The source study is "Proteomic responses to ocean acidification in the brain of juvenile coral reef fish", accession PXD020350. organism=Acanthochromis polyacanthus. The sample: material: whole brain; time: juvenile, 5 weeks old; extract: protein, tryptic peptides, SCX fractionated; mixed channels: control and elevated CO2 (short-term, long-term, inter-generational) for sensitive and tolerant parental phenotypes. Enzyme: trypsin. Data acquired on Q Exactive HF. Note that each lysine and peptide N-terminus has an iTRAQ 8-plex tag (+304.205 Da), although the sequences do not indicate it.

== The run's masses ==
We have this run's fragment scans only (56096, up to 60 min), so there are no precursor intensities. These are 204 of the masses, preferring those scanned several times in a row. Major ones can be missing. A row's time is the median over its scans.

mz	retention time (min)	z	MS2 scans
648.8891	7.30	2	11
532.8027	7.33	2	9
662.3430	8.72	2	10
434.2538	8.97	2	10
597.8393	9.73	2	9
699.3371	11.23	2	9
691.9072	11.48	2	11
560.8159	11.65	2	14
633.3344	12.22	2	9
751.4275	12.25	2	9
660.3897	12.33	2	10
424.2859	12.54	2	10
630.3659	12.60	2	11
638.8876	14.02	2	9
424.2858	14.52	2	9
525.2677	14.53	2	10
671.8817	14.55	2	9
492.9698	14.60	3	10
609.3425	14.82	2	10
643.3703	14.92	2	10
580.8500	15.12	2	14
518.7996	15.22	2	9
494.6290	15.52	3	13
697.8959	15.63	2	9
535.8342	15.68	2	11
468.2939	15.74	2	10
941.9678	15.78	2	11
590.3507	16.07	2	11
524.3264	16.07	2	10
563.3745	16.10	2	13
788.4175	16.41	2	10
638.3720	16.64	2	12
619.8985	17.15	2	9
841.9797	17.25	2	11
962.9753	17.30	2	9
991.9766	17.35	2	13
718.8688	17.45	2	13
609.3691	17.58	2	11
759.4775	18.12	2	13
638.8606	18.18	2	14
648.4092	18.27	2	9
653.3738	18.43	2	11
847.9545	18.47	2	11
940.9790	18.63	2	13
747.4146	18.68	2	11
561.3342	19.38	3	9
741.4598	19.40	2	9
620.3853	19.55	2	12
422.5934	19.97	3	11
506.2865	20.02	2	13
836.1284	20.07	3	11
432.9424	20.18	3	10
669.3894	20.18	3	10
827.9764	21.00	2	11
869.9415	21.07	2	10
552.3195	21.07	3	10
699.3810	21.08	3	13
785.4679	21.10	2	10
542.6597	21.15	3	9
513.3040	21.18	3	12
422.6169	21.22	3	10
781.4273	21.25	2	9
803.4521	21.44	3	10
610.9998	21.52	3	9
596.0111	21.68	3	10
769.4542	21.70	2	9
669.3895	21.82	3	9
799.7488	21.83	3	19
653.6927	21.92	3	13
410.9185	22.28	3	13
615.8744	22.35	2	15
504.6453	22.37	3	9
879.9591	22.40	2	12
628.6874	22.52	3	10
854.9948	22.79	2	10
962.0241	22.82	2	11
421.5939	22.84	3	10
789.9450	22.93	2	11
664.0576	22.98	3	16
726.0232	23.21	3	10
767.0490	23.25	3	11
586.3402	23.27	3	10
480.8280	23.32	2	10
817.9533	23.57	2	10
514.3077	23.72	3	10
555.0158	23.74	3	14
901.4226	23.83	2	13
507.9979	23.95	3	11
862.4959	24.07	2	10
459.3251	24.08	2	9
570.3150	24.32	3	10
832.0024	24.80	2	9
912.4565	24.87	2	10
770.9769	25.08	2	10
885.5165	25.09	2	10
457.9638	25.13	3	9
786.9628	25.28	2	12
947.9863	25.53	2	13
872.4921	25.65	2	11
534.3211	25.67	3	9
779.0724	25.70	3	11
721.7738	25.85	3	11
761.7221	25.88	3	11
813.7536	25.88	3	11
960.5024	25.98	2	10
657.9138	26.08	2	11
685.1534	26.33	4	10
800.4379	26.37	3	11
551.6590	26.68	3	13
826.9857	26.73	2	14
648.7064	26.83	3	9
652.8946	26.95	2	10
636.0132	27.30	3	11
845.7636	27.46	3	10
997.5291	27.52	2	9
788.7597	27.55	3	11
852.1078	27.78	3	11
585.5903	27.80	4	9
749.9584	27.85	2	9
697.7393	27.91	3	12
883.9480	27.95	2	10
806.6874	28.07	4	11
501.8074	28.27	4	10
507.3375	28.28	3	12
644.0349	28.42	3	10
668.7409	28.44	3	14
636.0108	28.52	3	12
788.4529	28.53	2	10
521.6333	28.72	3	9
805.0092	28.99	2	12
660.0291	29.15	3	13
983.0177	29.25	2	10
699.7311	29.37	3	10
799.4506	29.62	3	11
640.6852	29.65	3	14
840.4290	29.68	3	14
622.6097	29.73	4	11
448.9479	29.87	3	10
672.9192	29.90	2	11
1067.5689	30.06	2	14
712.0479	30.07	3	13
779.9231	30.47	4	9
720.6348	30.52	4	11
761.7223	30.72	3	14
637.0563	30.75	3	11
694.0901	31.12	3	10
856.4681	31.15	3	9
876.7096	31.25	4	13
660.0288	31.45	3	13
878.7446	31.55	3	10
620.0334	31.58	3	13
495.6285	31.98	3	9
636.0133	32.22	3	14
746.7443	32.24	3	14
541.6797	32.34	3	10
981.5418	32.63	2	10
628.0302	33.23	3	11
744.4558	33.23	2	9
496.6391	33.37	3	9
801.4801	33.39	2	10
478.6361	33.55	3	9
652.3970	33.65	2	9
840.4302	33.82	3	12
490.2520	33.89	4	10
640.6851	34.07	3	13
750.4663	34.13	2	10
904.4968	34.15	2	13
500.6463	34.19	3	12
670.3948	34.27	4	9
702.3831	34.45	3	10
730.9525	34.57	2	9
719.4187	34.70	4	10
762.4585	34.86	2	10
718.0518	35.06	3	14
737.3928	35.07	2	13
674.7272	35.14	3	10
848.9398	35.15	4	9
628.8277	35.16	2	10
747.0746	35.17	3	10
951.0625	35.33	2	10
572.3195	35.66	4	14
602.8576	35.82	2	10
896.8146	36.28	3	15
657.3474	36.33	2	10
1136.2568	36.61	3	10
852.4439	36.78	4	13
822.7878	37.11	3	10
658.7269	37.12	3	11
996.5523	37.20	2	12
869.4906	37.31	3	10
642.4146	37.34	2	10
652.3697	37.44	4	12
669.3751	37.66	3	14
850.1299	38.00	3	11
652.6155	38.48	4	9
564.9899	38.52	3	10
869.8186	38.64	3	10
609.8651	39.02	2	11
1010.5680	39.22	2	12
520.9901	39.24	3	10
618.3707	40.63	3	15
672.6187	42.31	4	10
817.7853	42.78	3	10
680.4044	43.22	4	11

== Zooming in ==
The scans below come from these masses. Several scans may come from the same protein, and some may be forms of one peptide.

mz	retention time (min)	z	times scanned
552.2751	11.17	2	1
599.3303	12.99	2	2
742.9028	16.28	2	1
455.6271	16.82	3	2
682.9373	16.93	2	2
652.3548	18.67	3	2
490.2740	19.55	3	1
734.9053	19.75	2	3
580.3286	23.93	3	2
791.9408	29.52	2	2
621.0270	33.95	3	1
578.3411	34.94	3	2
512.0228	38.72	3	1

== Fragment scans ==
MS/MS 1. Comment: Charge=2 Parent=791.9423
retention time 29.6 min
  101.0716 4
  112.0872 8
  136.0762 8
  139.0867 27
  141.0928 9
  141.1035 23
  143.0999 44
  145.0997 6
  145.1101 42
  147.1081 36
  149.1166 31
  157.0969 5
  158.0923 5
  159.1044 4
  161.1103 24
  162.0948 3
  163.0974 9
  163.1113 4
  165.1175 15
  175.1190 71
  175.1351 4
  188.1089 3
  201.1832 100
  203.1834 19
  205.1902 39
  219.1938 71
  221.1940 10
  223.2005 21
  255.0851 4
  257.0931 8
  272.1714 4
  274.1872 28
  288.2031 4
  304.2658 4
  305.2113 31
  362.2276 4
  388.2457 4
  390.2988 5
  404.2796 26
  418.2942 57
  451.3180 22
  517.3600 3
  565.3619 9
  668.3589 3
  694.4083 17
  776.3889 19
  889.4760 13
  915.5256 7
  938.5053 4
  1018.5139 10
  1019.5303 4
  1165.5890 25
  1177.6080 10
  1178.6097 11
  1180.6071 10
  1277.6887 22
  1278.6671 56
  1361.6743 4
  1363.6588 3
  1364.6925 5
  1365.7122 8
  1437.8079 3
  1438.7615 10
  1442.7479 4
Peptide call: LFEIGAGTSEVR, probability 0.99
Peak labels:
- Imm-R-NH3, 112.09
- y_1-NH3, 158.09
- y_1, 175.12
- y_2, 274.19
- cleaved tag, 305.21
- a_1, 390.30
- b_1, 418.29
- b_2, 565.36
- b_3, 694.41
- y_8, 776.39
- y_9, 889.48
- y_10, 1018.51
- y_11, 1165.59

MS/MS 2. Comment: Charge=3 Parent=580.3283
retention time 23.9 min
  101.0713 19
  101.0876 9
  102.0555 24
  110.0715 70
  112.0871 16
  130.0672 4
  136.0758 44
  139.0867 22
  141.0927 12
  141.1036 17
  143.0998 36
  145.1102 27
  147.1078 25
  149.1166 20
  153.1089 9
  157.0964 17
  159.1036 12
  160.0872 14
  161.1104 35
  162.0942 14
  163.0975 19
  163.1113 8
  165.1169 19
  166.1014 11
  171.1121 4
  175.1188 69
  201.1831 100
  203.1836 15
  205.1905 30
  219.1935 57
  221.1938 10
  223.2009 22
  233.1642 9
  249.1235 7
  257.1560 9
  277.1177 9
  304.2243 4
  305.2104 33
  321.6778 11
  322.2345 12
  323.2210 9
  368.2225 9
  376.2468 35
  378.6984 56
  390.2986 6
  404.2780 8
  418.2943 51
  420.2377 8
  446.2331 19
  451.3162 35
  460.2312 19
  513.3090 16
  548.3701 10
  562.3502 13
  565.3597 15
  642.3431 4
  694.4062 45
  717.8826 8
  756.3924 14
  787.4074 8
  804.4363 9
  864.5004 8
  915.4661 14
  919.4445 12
Against scan 1, the neutral mass is about 156.09 Da heavier. The peaks in common include scan 1's b_1, b_2, b_3 and y_1.
Peptide call: LFEIGAGTSEVRR, probability 0.99
Peak labels:
- Imm-E, 102.06
- Imm-R-NH3, 112.09
- y_1, 175.12
- cleaved tag, 305.21
- a_1, 390.30
- b_1, 418.29
- b_2, 565.36
- b_3, 694.41
- y_7-NH3, 787.41
- y_7, 804.44
- b_5, 864.50
- y_9-NH3, 915.47

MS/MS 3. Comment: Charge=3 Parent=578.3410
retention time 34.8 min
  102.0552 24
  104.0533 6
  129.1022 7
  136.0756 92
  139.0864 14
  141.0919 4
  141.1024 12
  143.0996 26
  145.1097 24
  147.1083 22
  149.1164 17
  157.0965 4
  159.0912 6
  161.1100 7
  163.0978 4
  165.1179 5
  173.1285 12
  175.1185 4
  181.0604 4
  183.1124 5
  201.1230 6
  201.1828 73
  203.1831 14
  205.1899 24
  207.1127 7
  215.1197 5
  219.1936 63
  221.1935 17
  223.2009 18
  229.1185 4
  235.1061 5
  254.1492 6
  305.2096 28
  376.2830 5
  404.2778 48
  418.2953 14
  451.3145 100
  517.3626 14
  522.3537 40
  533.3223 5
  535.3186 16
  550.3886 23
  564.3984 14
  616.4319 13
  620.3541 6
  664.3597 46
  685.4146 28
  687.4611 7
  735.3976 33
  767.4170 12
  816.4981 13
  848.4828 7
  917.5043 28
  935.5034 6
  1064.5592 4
Peptide call: VMEALSLYAK, probability 0.99
Peak labels:
- Imm-E, 102.06
- Imm-M, 104.05
- Imm-Y, 136.08
- int LS-CO, 173.13
- int LS-H2O, 183.11
- int LS, 201.12
- int YA-CO, 207.11
- int YA, 235.11
- cleaved tag, 305.21
- a_1, 376.28
- b_1, 404.28
- y_1, 451.31
- y_2, 522.35
- b_2, 535.32
- b_3, 664.36
- y_3, 685.41
- b_4, 735.40
- b_5, 848.48
- b_6-H2O, 917.50
- b_6, 935.50

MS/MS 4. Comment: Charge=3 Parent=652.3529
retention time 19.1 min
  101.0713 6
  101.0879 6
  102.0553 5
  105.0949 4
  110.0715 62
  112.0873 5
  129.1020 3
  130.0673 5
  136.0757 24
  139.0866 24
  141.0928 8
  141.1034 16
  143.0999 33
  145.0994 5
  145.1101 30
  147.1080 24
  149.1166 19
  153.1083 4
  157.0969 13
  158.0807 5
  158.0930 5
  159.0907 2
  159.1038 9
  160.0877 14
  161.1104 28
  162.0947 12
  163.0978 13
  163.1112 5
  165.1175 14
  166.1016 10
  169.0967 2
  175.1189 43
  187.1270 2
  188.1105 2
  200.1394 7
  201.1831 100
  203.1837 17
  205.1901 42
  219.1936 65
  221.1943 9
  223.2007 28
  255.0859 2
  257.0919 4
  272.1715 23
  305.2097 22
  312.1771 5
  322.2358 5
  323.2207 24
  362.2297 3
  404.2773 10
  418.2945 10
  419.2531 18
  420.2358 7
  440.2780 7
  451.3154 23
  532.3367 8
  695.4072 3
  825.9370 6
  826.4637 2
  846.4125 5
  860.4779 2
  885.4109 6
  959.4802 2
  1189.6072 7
Peptide call: unidentified

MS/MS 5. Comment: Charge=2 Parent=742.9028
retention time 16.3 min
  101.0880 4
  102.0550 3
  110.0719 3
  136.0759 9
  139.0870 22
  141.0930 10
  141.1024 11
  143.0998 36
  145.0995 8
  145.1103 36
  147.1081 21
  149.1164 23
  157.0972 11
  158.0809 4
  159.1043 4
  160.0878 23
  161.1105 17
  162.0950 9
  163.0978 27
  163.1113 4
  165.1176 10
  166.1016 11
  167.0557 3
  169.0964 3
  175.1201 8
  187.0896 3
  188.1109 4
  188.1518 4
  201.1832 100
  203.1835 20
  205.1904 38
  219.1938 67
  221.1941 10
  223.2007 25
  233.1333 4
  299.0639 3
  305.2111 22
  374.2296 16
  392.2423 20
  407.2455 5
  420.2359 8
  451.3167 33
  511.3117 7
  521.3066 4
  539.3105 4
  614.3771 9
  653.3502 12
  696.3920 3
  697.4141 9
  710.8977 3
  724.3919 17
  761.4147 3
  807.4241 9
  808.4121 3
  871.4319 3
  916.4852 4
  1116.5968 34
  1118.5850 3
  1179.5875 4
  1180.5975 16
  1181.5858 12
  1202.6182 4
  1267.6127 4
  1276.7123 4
Peptide call: SFNAM[Oxidation]YK, probability 0.90
Peak labels:
- Imm-Y, 136.08
- cleaved tag, 305.21
- b_1, 392.24
- y_1, 451.32
- a_2, 511.31
- b_2-H2O, 521.31
- b_2, 539.31
- y_2, 614.38
- b_3, 653.35
- a_4, 696.39
- y_3-CH4SO, 697.41
- b_4, 724.39
- y_3, 761.41
- b_5-CH4SO, 807.42
- b_5, 871.43

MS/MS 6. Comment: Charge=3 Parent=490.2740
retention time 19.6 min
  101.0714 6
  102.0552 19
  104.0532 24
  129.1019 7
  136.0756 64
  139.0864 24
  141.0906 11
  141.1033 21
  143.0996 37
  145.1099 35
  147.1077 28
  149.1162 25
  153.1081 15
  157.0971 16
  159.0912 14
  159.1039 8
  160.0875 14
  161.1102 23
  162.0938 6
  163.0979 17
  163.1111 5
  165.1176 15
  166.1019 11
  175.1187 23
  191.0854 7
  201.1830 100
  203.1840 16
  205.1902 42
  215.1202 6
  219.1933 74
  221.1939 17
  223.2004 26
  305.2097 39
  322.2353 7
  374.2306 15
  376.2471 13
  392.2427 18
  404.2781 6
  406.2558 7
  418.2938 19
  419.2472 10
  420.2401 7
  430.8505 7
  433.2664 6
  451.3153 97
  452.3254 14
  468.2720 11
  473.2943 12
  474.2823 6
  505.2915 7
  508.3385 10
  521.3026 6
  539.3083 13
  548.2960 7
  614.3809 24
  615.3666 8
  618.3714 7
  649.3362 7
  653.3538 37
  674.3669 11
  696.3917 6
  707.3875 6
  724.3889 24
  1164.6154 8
Compared with scan 5, this peptide measures about 15.99 Da lighter. Shared peaks include that scan's b_1, b_2, b_3, b_4, y_1 and y_2.
Peptide call: SFNAMYK, probability 0.99
Peak labels:
- Imm-M, 104.05
- Imm-Y, 136.08
- cleaved tag, 305.21
- b_1, 392.24
- y_1, 451.32
- b_2-H2O, 521.30
- b_2, 539.31
- y_2, 614.38
- b_3, 653.35
- a_4, 696.39
- b_4, 724.39

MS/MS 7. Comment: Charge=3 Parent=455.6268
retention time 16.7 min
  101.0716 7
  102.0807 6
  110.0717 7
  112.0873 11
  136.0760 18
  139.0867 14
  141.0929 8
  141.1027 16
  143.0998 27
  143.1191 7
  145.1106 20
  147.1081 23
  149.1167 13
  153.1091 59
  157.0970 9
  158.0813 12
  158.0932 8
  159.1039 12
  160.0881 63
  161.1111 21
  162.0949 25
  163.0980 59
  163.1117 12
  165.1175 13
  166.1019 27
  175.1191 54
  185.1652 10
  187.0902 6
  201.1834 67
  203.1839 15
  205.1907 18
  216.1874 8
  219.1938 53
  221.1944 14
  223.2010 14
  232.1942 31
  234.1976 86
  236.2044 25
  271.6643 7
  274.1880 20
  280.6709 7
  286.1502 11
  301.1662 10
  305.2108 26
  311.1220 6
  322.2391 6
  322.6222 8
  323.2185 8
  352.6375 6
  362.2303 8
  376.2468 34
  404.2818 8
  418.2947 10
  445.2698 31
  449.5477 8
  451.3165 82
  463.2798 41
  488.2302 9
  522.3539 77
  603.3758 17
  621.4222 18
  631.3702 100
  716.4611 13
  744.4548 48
Peptide call: ASPALVAK, probability 0.99
Peak labels:
- cleaved tag, 305.21
- b_1, 376.25
- b_2-H2O, 445.27
- y_1, 451.32
- b_2, 463.28
- y_2, 522.35
- a_4, 603.38
- y_3, 621.42
- b_4, 631.37
- a_5, 716.46
- b_5, 744.45

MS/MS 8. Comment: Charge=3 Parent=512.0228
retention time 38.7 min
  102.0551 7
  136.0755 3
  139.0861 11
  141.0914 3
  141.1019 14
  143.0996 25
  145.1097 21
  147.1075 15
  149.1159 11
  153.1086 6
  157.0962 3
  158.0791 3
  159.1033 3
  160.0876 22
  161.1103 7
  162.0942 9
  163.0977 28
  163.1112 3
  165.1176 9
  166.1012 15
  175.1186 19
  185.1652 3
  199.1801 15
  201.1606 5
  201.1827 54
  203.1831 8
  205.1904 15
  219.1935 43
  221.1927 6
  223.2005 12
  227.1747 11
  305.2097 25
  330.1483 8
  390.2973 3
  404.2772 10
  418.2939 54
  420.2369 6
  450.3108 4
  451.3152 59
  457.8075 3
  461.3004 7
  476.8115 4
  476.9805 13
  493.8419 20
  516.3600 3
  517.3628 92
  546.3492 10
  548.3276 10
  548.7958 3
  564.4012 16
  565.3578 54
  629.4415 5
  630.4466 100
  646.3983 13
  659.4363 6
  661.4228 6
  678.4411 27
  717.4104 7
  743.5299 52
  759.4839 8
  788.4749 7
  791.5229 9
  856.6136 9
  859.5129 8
Peptide call: LVIILLNK, probability 0.99
Peak labels:
- int II-CO, 199.18
- int II, 227.17
- cleaved tag, 305.21
- a_1, 390.30
- b_1, 418.29
- y_1, 451.32
- b_2, 517.36
- y_2-NH3, 548.33
- y_2, 565.36
- b_3, 630.45
- y_3, 678.44
- b_4, 743.53
- y_4, 791.52
- b_5, 856.61

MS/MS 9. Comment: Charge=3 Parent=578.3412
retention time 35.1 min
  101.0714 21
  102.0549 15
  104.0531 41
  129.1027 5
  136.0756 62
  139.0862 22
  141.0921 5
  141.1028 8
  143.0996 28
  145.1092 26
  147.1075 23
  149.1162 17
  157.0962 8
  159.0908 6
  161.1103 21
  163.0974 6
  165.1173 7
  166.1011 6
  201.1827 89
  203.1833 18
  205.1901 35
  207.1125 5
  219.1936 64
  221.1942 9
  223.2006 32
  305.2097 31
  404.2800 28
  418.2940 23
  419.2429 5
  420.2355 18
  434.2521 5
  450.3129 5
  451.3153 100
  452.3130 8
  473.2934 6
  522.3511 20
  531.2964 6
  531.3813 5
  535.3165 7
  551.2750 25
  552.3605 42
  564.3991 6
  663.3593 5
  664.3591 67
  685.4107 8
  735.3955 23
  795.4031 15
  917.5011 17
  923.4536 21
Same precursor as scan 3 and at about the same time. Shared peaks include that scan's b_1, b_2, b_3, b_4, y_1, y_2 and y_3.
Peptide call: VMEALSLYAK, probability 0.99
Peak labels:
- Imm-E, 102.05
- Imm-M, 104.05
- Imm-Y, 136.08
- cleaved tag, 305.21
- b_1, 404.28
- y_1, 451.32
- y_2, 522.35
- b_2, 535.32
- b_3, 664.36
- y_3, 685.41
- b_4, 735.40
- b_6-H2O, 917.50

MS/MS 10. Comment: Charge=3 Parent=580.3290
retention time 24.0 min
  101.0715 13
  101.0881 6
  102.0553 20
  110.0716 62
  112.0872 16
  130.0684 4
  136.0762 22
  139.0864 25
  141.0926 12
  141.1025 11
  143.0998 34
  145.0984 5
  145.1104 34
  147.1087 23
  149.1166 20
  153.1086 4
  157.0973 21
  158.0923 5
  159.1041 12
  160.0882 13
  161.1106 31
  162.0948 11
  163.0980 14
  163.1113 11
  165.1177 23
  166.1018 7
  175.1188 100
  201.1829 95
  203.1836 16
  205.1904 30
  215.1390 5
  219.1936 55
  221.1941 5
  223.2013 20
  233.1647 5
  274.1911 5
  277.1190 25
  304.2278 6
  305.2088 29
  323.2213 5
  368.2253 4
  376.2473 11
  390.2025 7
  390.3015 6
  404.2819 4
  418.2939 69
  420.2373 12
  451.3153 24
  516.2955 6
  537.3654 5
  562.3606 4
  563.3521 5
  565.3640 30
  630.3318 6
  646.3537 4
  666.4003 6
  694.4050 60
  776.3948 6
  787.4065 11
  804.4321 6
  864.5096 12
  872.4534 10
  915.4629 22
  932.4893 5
Same precursor as scan 2 and at about the same time. Recurring here: that scan's b_1, b_2, b_3, b_5, y_1 and y_7.
Peptide call: LFEIGAGTSEVRR, probability 0.99
Peak labels:
- Imm-E, 102.06
- Imm-R-NH3, 112.09
- y_1-NH3, 158.09
- y_1, 175.12
- int FEI, 390.20
- a_1, 390.30
- b_1, 418.29
- a_2, 537.37
- b_2, 565.36
- y_5, 646.35
- b_3, 694.41
- y_7-NH3, 787.41
- y_7, 804.43
- b_5, 864.51
- y_9-NH3, 915.46
- y_9, 932.49

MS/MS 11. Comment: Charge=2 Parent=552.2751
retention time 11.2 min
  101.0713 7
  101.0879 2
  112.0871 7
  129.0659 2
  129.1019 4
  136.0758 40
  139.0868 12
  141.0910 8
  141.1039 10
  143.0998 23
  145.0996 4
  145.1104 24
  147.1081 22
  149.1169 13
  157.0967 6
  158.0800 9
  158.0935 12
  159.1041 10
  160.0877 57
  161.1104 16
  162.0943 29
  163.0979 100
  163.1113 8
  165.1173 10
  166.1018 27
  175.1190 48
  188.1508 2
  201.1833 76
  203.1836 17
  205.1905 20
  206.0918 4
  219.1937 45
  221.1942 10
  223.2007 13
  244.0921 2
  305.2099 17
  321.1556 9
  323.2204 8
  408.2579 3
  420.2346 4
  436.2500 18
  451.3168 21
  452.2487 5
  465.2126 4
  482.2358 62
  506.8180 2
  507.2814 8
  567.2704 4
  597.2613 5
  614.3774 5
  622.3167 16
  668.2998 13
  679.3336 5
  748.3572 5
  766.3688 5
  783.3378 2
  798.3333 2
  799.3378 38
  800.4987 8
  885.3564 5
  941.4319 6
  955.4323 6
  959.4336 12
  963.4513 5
Peptide call: MADGSYR, probability 0.99
Peak labels:
- Imm-R-NH3, 112.09
- Imm-Y, 136.08
- y_1-NH3, 158.09
- y_1, 175.12
- int ADG, 244.09
- cleaved tag, 305.21
- y_2-NH3, 321.16
- a_1, 408.26
- b_1, 436.25
- y_4-NH3, 465.21
- y_4, 482.24
- b_2, 507.28
- y_5, 597.26
- b_3, 622.32
- y_6, 668.30
- b_4, 679.33
- b_5-H2O, 748.36
- b_5, 766.37

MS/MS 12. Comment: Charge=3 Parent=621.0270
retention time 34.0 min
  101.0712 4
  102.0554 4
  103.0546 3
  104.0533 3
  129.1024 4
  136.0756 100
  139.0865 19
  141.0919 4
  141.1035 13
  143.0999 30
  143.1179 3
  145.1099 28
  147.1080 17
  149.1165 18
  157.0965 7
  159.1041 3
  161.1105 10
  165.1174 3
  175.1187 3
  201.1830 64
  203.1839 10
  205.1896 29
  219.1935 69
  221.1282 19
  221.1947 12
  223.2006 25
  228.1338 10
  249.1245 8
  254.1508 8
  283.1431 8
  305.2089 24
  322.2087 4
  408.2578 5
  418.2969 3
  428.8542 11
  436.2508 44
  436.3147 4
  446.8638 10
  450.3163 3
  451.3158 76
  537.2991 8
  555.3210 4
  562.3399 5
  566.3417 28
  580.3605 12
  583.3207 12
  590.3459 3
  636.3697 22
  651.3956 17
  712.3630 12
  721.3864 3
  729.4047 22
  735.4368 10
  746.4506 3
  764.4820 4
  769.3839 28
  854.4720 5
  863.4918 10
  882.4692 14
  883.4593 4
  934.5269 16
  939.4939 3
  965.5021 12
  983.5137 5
Peptide call: MTVVQAYLAEK, probability 0.99
Peak labels:
- Imm-Q, 101.07
- Imm-E, 102.06
- Imm-M, 104.05
- Imm-Y, 136.08
- cleaved tag, 305.21
- a_1, 408.26
- b_1, 436.25
- y_1, 451.32
- b_2, 537.30
- y_2-H2O, 562.34
- y_2, 580.36
- b_3, 636.37
- y_3, 651.40
- b_4, 735.44
- y_4, 764.48
- b_5, 863.49
- b_6, 934.53

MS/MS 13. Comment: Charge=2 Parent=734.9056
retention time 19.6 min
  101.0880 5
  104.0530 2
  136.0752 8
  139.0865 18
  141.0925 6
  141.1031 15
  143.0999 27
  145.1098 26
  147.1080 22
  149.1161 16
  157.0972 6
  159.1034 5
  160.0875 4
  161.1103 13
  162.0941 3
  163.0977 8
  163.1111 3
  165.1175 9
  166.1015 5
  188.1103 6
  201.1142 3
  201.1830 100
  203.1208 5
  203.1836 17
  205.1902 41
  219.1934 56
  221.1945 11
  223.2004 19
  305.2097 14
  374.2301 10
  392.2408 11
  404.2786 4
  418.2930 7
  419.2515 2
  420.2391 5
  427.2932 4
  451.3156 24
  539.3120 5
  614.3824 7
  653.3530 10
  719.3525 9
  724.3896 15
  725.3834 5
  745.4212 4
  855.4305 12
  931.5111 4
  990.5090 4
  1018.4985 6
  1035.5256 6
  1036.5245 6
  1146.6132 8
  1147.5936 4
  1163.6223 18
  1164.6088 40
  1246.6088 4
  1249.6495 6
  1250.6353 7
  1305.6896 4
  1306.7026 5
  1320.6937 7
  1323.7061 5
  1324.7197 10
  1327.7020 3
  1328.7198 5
Same neutral mass as scan 6, in a different charge state and at about the same time. Shared peaks include that scan's b_1, b_2, b_3, b_4, y_1 and y_2.
Peptide call: SFNAMYK, probability 0.90
Peak labels:
- Imm-M, 104.05
- Imm-Y, 136.08
- cleaved tag, 305.21
- b_1, 392.24
- y_1, 451.32
- b_2, 539.31
- y_2, 614.38
- b_3, 653.35
- b_4, 724.39
- y_3, 745.42
- b_5, 855.43
- b_6, 1018.50

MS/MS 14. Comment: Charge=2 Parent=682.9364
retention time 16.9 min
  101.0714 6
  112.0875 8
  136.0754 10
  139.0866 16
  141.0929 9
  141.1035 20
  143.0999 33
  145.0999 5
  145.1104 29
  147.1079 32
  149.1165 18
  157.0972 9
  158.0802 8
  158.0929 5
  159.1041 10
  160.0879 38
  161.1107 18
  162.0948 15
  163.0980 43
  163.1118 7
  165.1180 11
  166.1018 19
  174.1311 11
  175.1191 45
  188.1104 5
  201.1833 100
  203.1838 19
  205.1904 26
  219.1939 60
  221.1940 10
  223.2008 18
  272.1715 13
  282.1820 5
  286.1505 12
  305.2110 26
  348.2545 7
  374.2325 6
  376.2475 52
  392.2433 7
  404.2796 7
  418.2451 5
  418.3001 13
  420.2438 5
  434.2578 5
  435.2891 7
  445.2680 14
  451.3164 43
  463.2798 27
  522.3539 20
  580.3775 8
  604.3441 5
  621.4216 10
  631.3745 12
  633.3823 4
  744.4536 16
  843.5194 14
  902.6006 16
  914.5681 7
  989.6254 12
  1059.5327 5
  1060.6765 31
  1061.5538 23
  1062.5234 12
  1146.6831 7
The same neutral mass as scan 7, at another charge and at about the same time. Shared peaks include scan 7's b_1, b_2, b_4, b_5, y_1, y_2 and y_3.
Peptide call: ASPALVAK, probability 0.99
Peak labels:
- int PAL, 282.18
- cleaved tag, 305.21
- a_1, 348.25
- b_1, 376.25
- a_2, 435.29
- b_2-H2O, 445.27
- y_1, 451.32
- b_2, 463.28
- y_2, 522.35
- y_3, 621.42
- b_4, 631.37
- b_5, 744.45
- b_6, 843.52
- y_6, 902.60
- y_7, 989.63

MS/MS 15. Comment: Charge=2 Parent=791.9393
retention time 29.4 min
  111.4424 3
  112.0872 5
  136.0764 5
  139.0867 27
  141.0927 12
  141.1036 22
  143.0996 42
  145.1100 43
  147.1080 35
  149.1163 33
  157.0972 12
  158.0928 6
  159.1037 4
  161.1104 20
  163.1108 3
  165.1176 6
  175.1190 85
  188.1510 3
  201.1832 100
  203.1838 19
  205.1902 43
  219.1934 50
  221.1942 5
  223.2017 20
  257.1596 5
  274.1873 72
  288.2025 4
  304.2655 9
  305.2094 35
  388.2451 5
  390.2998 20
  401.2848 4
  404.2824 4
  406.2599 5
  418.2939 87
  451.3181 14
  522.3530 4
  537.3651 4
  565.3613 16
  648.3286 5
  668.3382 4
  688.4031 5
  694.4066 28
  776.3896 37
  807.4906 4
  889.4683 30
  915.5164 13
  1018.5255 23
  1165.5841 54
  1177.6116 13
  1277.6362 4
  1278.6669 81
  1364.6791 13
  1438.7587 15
Same precursor as scan 1 and at about the same time. Recurring here: that scan's b_2, b_3, y_1, y_2, y_8, y_9, y_10 and y_11.
Peptide call: LFEIGAGTSEVR, probability 0.99
Peak labels:
- Imm-R-NH3, 112.09
- y_1-NH3, 158.09
- y_1, 175.12
- y_2-NH3, 257.16
- y_2, 274.19
- cleaved tag, 305.21
- a_1, 390.30
- b_1, 418.29
- a_2, 537.37
- b_2, 565.36
- y_6, 648.33
- b_3, 694.41
- y_8, 776.39
- b_4, 807.49
- y_9, 889.47
- y_10, 1018.53
- y_11, 1165.58

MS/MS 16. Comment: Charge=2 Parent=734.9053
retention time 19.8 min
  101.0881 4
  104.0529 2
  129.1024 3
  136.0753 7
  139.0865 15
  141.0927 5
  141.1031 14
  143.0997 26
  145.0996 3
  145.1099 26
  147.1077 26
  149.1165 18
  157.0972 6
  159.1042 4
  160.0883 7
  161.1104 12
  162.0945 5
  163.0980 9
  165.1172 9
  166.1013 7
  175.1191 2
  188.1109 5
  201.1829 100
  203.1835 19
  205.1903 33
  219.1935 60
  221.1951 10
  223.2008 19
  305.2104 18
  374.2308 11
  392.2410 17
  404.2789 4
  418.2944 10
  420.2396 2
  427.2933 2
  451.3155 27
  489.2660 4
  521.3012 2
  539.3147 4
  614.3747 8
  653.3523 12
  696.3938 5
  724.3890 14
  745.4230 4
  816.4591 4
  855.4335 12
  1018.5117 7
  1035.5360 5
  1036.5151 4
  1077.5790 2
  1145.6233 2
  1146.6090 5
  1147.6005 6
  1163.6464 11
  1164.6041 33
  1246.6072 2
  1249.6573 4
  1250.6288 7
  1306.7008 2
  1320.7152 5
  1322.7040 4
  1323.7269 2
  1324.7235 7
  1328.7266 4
Same precursor as scan 13 and at about the same time. Recurring here: scan 13's b_2, b_3, b_4, b_5, b_6, y_1, y_2 and y_3.
Peptide call: SFNAMYK, probability 0.99
Peak labels:
- Imm-M, 104.05
- Imm-Y, 136.08
- cleaved tag, 305.21
- b_1, 392.24
- y_1, 451.32
- b_2-H2O, 521.30
- b_2, 539.31
- y_2, 614.37
- b_3, 653.35
- a_4, 696.39
- b_4, 724.39
- y_3, 745.42
- y_4, 816.46
- b_5, 855.43
- b_6, 1018.51
- y_6, 1077.58

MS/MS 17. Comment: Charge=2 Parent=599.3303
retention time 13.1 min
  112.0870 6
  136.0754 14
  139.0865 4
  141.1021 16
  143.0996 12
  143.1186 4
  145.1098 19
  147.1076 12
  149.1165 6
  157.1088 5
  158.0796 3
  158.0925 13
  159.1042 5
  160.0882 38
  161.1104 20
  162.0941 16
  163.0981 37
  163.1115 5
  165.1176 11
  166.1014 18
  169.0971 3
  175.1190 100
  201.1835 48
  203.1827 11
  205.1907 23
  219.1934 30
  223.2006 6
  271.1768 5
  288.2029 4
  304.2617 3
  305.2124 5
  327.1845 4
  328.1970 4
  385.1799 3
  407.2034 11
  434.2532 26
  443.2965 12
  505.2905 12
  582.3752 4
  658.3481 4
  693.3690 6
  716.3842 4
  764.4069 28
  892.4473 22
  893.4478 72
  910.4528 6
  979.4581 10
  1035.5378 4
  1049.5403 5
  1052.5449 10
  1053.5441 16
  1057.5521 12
Peptide call: none found

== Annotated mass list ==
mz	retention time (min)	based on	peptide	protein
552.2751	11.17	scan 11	MADGSYR	Calcium-transporting ATPase (A0A3Q1HXX8)
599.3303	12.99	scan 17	unassigned	-
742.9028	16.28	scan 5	SFNAM[Oxidation]YK	Isovaleryl-CoA dehydrogenase, mitochondrial (A0A3Q1G4K4)
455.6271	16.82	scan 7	ASPALVAK	Signal transducing adaptor molecule (SH3 domain and ITAM motif) 1 (A0A3Q1FIV2)
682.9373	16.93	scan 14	ASPALVAK	Signal transducing adaptor molecule (SH3 domain and ITAM motif) 1 (A0A3Q1FIV2)
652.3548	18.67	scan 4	unassigned	-
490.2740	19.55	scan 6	SFNAMYK	Isovaleryl-CoA dehydrogenase, mitochondrial (A0A3Q1G4K4)
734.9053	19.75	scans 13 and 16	SFNAMYK	Isovaleryl-CoA dehydrogenase, mitochondrial (A0A3Q1G4K4)
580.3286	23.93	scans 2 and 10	LFEIGAGTSEVRR	Isovaleryl-CoA dehydrogenase, mitochondrial (A0A3Q1G4K4)
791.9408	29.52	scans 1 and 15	LFEIGAGTSEVR	Isovaleryl-CoA dehydrogenase, mitochondrial (A0A3Q1G4K4)
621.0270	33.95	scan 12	MTVVQAYLAEK	Calcium-transporting ATPase (A0A3Q1HXX8)
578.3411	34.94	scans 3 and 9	VMEALSLYAK	Signal transducing adaptor molecule (SH3 domain and ITAM motif) 1 (A0A3Q1FIV2)
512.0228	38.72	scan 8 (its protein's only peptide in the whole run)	LVIILLNK	Glutamate receptor (A0A3Q1GZW7) (rests on one peptide)

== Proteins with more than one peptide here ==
- Scans 1, 2, 5, 6, 10, 13, 15 and 16: 3 peptides of Isovaleryl-CoA dehydrogenase, mitochondrial (A0A3Q1G4K4). These scans cover residues 393-405 and 411-417 of its 417 residues.
- Scans 3, 7, 9 and 14: 2 peptides of Signal transducing adaptor molecule (SH3 domain and ITAM motif) 1 (A0A3Q1FIV2). These scans cover residues 155-162 and 365-374 of its 521 residues.
- Scans 11 and 12: 2 peptides of Calcium-transporting ATPase (A0A3Q1HXX8). These scans cover residues 486-496 and 592-598 of its 1250 residues.